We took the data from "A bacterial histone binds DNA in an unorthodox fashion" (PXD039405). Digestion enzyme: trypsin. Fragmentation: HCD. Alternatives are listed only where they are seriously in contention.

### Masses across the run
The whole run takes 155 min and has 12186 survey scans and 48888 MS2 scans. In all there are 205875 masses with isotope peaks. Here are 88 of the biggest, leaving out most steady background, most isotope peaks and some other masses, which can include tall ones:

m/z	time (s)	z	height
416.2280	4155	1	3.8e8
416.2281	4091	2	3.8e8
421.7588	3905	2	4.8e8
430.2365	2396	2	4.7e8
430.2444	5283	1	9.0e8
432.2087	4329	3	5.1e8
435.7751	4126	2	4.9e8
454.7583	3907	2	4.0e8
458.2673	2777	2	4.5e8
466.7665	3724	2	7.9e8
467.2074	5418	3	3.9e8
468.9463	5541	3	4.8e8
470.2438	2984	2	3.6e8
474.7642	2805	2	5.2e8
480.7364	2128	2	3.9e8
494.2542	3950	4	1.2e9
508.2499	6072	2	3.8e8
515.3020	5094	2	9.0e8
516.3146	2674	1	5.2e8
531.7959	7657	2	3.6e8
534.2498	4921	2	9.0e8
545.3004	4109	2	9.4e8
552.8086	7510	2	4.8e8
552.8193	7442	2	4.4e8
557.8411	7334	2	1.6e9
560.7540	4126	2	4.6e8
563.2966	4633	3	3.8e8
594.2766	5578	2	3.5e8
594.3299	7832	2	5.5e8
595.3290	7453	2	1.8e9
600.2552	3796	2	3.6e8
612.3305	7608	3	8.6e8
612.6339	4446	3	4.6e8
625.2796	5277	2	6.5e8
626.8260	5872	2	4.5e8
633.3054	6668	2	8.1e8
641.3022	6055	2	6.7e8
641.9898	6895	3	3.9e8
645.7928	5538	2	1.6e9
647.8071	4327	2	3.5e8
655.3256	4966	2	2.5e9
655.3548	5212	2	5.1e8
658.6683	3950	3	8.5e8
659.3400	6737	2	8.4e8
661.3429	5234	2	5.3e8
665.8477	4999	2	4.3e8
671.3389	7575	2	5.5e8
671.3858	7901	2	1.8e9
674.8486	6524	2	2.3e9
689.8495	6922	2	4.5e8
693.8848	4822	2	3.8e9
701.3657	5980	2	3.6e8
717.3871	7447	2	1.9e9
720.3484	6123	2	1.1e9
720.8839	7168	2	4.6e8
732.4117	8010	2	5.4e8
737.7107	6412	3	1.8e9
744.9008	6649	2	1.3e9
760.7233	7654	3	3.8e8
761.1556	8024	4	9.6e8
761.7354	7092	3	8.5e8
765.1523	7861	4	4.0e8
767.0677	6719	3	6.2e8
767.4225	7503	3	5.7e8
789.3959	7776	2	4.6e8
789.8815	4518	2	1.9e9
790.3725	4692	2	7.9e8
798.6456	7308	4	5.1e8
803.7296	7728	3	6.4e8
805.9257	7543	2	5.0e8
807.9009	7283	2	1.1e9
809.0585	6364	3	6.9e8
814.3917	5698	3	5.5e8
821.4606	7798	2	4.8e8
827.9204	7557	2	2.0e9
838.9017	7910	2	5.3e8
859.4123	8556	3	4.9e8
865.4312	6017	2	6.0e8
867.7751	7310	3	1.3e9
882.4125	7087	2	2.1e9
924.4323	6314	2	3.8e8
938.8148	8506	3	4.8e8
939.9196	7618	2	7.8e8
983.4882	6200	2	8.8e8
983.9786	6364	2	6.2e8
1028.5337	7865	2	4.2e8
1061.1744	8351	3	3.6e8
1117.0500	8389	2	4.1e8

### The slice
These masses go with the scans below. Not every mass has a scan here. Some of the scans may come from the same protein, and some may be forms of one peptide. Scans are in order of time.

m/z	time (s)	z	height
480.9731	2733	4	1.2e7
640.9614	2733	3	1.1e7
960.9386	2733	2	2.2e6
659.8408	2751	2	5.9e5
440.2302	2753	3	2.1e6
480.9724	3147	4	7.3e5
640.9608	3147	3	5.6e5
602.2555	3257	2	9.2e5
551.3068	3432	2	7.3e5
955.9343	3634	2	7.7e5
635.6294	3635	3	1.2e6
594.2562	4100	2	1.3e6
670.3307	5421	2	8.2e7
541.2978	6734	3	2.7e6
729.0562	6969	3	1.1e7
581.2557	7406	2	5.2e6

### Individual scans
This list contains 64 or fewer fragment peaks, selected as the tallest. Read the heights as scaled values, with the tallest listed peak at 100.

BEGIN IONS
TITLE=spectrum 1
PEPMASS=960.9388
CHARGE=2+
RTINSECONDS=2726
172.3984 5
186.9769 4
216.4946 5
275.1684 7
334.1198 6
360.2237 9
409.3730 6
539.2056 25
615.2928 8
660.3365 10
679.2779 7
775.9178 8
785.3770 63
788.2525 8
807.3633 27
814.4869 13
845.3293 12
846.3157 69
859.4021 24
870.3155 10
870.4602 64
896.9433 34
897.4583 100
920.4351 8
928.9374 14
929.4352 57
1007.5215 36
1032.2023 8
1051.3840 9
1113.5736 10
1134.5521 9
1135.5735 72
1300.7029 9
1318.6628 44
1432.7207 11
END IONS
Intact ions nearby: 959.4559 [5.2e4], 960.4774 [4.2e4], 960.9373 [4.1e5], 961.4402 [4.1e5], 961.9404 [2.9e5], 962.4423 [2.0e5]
What each peak is: 360.2237 (y4), 660.3365 (y8), 870.4602 (y10), 1007.5215 (y11), 1318.6628 (y14), 1432.7207 (y15), 928.9374 (precursor-CH4SO++)
Likeliest peptide: GM[Oxidation]HM[Oxidation]NPVDHPLGGGEGVGK
Certainty: probable
Other contenders: none found

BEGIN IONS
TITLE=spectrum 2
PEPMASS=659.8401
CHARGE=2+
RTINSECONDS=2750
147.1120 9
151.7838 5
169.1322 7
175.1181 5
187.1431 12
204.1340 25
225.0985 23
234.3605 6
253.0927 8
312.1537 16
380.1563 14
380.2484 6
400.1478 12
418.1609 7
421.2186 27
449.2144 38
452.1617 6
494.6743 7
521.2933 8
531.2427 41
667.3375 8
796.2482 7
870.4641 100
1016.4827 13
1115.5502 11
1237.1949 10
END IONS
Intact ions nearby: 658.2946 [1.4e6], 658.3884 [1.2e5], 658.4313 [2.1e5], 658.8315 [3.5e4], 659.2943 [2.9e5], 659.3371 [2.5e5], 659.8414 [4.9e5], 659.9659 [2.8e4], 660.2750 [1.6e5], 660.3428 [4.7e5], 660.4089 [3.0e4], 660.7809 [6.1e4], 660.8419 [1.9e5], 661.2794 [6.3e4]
What each peak is: 147.1120 (y1), 204.1340 (y2), 870.4641 (y10), 312.1537 (b3), 449.2144 (b4), 1016.4827 (b11), 1115.5502 (b12), 169.1322 (a2), 421.2186 (a4), 225.0985 (int. DH-CO), 253.0927 (int. DH)
Likeliest peptide: PVDHPLGGGEGVGK
Certainty: probable
Other contenders: none found

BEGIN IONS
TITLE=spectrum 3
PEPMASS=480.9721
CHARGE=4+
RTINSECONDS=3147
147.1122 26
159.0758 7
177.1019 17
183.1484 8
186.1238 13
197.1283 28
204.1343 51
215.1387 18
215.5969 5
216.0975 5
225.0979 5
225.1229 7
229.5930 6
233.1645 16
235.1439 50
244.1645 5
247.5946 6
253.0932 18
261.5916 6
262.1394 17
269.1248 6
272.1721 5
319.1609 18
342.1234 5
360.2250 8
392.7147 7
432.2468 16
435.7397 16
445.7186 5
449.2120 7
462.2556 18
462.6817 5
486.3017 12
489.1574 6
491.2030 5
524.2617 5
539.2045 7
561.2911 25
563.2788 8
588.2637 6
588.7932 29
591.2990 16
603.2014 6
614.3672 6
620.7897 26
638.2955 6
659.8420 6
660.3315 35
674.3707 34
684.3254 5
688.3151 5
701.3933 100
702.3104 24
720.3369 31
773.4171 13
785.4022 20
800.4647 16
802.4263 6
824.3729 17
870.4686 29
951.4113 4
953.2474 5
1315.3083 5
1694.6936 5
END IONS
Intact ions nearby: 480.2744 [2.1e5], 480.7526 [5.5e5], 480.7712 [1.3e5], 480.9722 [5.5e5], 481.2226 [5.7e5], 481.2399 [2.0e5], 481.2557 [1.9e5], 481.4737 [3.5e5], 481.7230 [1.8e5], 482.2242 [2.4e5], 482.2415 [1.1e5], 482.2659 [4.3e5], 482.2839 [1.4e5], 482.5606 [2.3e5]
Same neutral mass as scan 1, in a different charge state, but 7 min later. The peaks in common include scan 1's y4, y8 and y10.
What each peak is: 147.1122 (y1), 204.1343 (y2), 360.2250 (y4), 660.3315 (y8), 773.4171 (y9), 870.4686 (y10), 435.7397 (y10++), 659.8420 (y14++), 342.1234 (b3), 489.1574 (b4), 603.2014 (b5), 186.1238 (y2-H2O), 539.2045 (b5-CH4SO), 449.2120 (int. PVDH)
Likeliest peptide: GM[Oxidation]HM[Oxidation]NPVDHPLGGGEGVGK
Certainty: confident
Other contenders: none found

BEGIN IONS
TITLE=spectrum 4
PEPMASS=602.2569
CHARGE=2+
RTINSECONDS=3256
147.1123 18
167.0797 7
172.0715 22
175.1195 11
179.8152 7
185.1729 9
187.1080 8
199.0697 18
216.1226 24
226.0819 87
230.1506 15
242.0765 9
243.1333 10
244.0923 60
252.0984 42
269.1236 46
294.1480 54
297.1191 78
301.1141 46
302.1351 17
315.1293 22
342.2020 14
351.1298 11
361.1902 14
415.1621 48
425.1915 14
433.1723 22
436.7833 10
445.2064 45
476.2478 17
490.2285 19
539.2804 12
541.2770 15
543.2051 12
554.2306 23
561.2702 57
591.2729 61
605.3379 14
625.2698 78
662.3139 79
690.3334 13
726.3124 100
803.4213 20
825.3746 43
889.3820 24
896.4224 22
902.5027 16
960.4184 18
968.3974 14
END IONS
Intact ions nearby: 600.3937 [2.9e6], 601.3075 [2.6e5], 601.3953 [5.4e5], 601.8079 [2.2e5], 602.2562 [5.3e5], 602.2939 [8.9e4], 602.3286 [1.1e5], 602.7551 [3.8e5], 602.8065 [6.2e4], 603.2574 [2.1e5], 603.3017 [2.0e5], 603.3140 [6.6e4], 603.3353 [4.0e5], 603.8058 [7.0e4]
What each peak is: 147.1123 (y1), 294.1480 (y2), 425.1915 (y3), 554.2306 (y4), 625.2698 (y5), 726.3124 (y6), 889.3820 (y7), 960.4184 (y8), 244.0923 (b2), 315.1293 (b3), 230.1506 (y2-CH4SO), 361.1902 (y3-CH4SO), 561.2702 (y5-CH4SO), 662.3139 (y6-CH4SO), 825.3746 (y7-CH4SO), 896.4224 (y8-CH4SO), 226.0819 (b2-H2O), 297.1191 (b3-H2O), 302.1351 (int. TAE), 433.1723 (int. TAEM)
Likeliest peptide: ENAYTAEMM[Oxidation]K
Certainty: probable
Other contenders: ENAYTAEM[Oxidation]MK, unlikely
Positional isomers that this scan does not fully resolve.

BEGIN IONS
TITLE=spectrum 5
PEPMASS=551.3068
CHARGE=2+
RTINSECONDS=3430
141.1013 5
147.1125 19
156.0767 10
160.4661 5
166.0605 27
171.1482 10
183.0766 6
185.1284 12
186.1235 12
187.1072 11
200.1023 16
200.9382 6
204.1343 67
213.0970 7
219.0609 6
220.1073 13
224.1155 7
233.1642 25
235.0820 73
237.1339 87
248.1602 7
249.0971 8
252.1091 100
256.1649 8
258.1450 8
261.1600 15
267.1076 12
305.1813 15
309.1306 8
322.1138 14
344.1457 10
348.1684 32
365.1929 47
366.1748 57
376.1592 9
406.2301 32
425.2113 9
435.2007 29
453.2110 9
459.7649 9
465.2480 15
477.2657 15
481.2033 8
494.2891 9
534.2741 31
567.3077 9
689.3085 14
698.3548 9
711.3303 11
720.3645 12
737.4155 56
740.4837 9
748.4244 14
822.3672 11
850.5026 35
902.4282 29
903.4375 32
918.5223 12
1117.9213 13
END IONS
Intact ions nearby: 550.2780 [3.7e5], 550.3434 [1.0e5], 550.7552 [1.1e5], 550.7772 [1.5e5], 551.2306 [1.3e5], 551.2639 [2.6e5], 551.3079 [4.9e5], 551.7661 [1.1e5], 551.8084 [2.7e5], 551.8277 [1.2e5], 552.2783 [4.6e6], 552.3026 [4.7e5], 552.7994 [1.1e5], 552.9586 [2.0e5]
What each peak is: 147.1125 (y1), 204.1343 (y2), 305.1813 (y3), 406.2301 (y4), 477.2657 (y5), 737.4155 (y7), 850.5026 (y8), 494.2891 (y9++), 252.1091 (b2), 365.1929 (b3), 186.1235 (y2-H2O), 187.1072 (y2-NH3), 235.0820 (b2-NH3), 348.1684 (b3-NH3), 224.1155 (a2), 185.1284 (int. LA), 233.1642 (int. LF-CO), 261.1600 (int. LF)
Likeliest peptide: NHLFLATTGK
Certainty: confident
Other contenders: none found

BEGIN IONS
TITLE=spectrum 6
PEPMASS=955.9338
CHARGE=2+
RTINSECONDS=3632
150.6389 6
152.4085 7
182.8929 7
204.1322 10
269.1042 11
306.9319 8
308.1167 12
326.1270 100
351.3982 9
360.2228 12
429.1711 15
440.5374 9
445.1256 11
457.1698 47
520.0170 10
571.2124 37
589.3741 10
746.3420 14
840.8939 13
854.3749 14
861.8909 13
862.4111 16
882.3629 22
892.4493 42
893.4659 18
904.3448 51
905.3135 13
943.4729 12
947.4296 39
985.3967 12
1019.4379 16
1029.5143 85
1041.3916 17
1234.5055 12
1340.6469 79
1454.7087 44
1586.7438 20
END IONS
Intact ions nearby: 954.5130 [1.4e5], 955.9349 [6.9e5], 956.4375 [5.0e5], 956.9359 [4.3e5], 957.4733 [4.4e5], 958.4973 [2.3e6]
What each peak is: 204.1322 (y2), 360.2228 (y4), 892.4493 (y10), 1029.5143 (y11), 1340.6469 (y14), 1454.7087 (y15), 861.8909 (y17++), 326.1270 (b3), 457.1698 (b4), 571.2124 (b5), 882.3629 (b8), 1019.4379 (b9), 854.3749 (b17++), 308.1167 (b3-H2O), 429.1711 (a4), 947.4296 (precursor-NH3++)
Likeliest peptide: GMHMNPVDHPLGGGEGVGK, carrying a sodium ion in place of a proton (+21.982 Da) at an undetermined site
Certainty: possible
Other contenders: none found

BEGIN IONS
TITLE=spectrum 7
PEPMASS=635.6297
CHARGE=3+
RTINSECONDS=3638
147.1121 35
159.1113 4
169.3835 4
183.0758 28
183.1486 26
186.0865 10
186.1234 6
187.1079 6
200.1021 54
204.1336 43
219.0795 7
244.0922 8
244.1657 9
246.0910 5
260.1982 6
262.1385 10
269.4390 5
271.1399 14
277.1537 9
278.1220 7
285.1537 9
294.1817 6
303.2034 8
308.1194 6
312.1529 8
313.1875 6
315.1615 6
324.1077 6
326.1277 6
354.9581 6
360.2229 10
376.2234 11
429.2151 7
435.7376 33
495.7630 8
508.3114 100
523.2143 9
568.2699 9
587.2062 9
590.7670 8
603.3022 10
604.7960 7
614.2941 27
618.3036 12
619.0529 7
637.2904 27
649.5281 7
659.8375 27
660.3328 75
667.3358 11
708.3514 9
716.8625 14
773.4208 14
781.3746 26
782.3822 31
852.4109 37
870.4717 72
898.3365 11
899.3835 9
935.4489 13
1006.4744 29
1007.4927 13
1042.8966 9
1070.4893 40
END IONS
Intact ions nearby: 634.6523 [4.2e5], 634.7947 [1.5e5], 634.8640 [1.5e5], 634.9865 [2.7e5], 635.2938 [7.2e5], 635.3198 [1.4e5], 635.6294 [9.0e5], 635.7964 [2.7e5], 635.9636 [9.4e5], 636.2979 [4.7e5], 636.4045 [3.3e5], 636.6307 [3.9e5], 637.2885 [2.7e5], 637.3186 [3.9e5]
Relative to scan 3, the neutral mass is about 15.99 Da lighter. The peaks in common include that scan's y1, y2, y4, y8, y9, y10, y10++ and y14++. Shifted by that mass: that scan's b3 to 326.1277, b5 to 587.2062.
What each peak is: 147.1121 (y1), 204.1336 (y2), 303.2034 (y3), 360.2229 (y4), 603.3022 (y7), 660.3328 (y8), 773.4208 (y9), 870.4717 (y10), 435.7376 (y10++), 659.8375 (y14++), 716.8625 (y15++), 326.1277 (b3), 587.2062 (b5), 186.1234 (y2-H2O), 187.1079 (y2-NH3), 495.7630 (y11-NH3++), 708.3514 (y15-NH3++), 781.3746 (y16-H2O++), 308.1194 (b3-H2O), 614.2941 (precursor-CH4SO+++), 244.0922 (int. GGE), 285.1537 (int. LGGG), 312.1529 (int. PVD)
Likeliest peptide: GMHM[Oxidation]NPVDHPLGGGEGVGK
Certainty: likely
Other contenders: GM[Oxidation]HMNPVDHPLGGGEGVGK, unlikely
Positional isomers that this scan does not fully resolve.

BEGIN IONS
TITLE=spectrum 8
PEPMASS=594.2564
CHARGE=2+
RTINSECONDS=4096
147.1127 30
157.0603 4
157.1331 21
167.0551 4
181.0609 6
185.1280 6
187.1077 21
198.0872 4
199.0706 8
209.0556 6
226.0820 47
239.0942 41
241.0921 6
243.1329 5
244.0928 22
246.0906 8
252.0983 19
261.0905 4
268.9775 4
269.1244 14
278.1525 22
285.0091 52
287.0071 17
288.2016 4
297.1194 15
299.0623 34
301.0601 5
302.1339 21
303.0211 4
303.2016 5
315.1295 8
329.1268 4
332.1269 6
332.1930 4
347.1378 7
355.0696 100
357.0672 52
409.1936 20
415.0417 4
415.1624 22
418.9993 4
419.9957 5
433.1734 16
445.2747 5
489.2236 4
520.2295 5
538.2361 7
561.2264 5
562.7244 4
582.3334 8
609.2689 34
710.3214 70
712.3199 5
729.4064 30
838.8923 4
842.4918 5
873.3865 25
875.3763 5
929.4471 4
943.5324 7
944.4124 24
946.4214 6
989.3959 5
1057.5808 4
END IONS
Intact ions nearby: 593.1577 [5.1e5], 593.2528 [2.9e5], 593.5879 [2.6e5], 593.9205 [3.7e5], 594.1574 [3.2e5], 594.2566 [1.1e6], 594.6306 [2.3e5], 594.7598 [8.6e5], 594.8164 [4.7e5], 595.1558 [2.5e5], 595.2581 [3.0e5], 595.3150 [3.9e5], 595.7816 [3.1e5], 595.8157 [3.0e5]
Relative to scan 4, the neutral mass is about 16.00 Da lighter. The peaks in common include that scan's b2, b3 and y1. Moved by the same mass: that scan's y2 to 278.1525, y3 to 409.1936, y4 to 538.2361, y5 to 609.2689, y6 to 710.3214.
What each peak is: 147.1127 (y1), 278.1525 (y2), 409.1936 (y3), 538.2361 (y4), 609.2689 (y5), 710.3214 (y6), 873.3865 (y7), 944.4124 (y8), 244.0928 (b2), 315.1295 (b3), 520.2295 (y4-H2O), 226.0820 (b2-H2O), 297.1194 (b3-H2O), 561.2264 (b5-H2O), 302.1339 (int. TAE), 332.1269 (int. AEM), 433.1734 (int. TAEM)
Likeliest peptide: ENAYTAEMMK
Certainty: confident
Other contenders: none found

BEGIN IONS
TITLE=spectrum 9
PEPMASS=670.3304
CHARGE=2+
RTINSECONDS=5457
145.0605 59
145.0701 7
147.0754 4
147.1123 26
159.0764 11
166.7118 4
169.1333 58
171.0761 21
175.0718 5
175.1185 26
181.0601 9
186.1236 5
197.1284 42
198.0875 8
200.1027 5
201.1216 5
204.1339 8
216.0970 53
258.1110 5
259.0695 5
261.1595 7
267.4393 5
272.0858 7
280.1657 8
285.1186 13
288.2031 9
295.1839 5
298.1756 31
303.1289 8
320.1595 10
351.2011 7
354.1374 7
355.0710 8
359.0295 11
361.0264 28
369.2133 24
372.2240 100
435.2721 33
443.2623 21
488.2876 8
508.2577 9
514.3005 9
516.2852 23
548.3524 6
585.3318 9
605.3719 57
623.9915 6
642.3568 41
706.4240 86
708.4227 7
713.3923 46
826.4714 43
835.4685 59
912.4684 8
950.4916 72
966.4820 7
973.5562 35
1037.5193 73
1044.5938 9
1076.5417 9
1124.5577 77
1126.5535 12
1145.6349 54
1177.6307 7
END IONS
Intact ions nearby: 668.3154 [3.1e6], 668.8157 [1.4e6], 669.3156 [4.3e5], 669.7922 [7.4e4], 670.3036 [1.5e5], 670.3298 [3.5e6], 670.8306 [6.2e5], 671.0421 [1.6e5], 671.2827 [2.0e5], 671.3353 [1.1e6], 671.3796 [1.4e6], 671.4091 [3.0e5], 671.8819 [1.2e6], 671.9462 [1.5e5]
What each peak is: 175.1185 (y1), 288.2031 (y2), 435.2721 (y3), 548.3524 (y4), 605.3719 (y5), 706.4240 (y6), 835.4685 (y7), 950.4916 (y8), 1037.5193 (y9), 1124.5577 (y10), 145.0605 (b2), 216.0970 (b3), 303.1289 (b4), 198.0875 (b3-H2O), 285.1186 (b4-H2O), 147.0754 (int. SS-CO), 159.0764 (int. AS), 175.0718 (int. SS), 261.1595 (int. IF)
Likeliest peptide: SGASSDETGIFLR
Certainty: confident
Other contenders: none found

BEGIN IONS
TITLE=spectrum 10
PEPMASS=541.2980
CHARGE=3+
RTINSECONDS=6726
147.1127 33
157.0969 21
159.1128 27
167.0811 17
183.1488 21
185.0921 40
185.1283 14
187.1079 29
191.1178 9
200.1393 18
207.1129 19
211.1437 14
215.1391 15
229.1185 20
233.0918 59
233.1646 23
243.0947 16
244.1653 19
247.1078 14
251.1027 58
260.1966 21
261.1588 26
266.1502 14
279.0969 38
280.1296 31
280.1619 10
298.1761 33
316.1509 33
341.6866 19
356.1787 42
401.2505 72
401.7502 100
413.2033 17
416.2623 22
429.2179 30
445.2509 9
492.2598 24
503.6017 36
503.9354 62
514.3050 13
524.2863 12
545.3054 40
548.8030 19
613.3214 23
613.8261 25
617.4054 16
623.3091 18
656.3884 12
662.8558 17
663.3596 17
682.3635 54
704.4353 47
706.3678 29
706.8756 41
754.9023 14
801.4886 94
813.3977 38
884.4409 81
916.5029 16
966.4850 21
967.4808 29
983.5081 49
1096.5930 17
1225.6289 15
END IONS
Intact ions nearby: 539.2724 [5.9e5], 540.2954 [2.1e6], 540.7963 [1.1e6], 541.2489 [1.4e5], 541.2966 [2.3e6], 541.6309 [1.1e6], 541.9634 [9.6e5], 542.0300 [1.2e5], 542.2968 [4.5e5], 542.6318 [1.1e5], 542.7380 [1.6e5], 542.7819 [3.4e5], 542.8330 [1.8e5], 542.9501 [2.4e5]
What each peak is: 416.2623 (y4), 545.3054 (y5), 682.3635 (y6), 341.6866 (y6++), 813.3977 (y7), 884.4409 (y8), 983.5081 (y9), 492.2598 (y9++), 1096.5930 (y10), 548.8030 (y10++), 1225.6289 (y11), 613.3214 (y11++), 662.8558 (y12++), 706.3678 (y13++), 754.9023 (y14++), 503.6017 (y14+++), 211.1437 (b2), 298.1761 (b3), 966.4850 (y9-NH3), 280.1619 (b3-H2O), 183.1488 (a2), 316.1509 (int. SVE), 413.2033 (int. PSVE), 503.9354 (y14+++ M+1), 613.8261 (y11++ M+1), 663.3596 (y12++ M+1), 706.8756 (y13++ M+1)
Likeliest peptide: LPSVEIVAMHEALGR
Certainty: confident
Other contenders: none found

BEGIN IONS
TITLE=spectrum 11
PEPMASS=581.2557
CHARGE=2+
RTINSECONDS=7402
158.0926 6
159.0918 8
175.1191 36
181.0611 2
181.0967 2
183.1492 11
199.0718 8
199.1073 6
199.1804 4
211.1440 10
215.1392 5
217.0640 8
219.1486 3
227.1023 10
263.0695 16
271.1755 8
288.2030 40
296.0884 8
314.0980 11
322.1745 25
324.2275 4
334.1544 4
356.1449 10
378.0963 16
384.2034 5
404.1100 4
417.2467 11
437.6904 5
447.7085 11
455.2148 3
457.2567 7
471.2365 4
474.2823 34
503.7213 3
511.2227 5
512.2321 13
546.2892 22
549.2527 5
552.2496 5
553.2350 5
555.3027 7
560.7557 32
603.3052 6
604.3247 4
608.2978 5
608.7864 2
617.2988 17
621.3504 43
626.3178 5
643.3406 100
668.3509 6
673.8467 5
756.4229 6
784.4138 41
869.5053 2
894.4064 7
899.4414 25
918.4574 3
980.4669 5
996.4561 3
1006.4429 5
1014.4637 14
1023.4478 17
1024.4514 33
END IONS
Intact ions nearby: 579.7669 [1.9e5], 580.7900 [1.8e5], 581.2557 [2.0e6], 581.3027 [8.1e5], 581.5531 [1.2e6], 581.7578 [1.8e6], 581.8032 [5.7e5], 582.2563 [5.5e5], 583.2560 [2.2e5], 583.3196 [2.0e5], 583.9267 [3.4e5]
What each peak is: 175.1191 (y1), 288.2030 (y2), 474.2823 (y3), 621.3504 (y4), 784.4138 (y5), 899.4414 (y6), 1014.4637 (y7), 263.0695 (b2), 378.0963 (b3), 158.0926 (y1-NH3), 271.1755 (y2-NH3), 457.2567 (y3-NH3), 604.3247 (y4-NH3), 996.4561 (y7-H2O), 199.0718 (b2-CH4SO), 314.0980 (b3-CH4SO), 549.2527 (precursor-CH4SO++), 159.0918 (immonium W)
Likeliest peptide: M[Oxidation]DDYFWLR
Certainty: confident
Other contenders: none found

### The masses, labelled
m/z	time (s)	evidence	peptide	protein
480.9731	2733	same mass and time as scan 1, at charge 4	GM[Oxidation]HM[Oxidation]NPVDHPLGGGEGVGK	rplB
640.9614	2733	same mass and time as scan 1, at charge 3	GM[Oxidation]HM[Oxidation]NPVDHPLGGGEGVGK	rplB
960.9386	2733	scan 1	GM[Oxidation]HM[Oxidation]NPVDHPLGGGEGVGK	rplB
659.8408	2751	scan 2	PVDHPLGGGEGVGK	rplB
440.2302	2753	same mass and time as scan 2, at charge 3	PVDHPLGGGEGVGK	rplB
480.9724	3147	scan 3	GM[Oxidation]HM[Oxidation]NPVDHPLGGGEGVGK	rplB
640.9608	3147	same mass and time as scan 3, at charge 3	GM[Oxidation]HM[Oxidation]NPVDHPLGGGEGVGK	rplB
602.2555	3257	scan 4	ENAYTAEMM[Oxidation]K (site uncertain)	ptrB
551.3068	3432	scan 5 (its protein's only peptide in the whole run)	NHLFLATTGK	Putative serine/threonine protein kinase (Q6MJB2) (rests on one peptide)
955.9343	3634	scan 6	GMHMNPVDHPLGGGEGVGK, carrying a sodium ion in place of a proton (+21.982 Da) at an undetermined site (only a guess)	rplB, if the peptide is right
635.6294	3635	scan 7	GMHM[Oxidation]NPVDHPLGGGEGVGK (site uncertain)	rplB
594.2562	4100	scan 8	ENAYTAEMMK	ptrB
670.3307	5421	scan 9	SGASSDETGIFLR	coaX
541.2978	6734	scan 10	LPSVEIVAMHEALGR	coaX
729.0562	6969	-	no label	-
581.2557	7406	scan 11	M[Oxidation]DDYFWLR	ptrB

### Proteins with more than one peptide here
- Scans 1, 2, 3 and 7: 2 peptides of Large ribosomal subunit protein uL2 (rplB, Q6MJ17). These scans cover residues 222-240 of its 272 residues. Scan 6 may belong here too.
- Scans 4, 8 and 11: 2 peptides of PtrB protein (ptrB, Q6MII2). These scans cover residues 41-48 and 62-71 of its 697 residues.
- Scans 9 and 10: 2 peptides of Type III pantothenate kinase (coaX, Q6MHI0). These scans cover residues 32-44 and 169-183 of its 256 residues.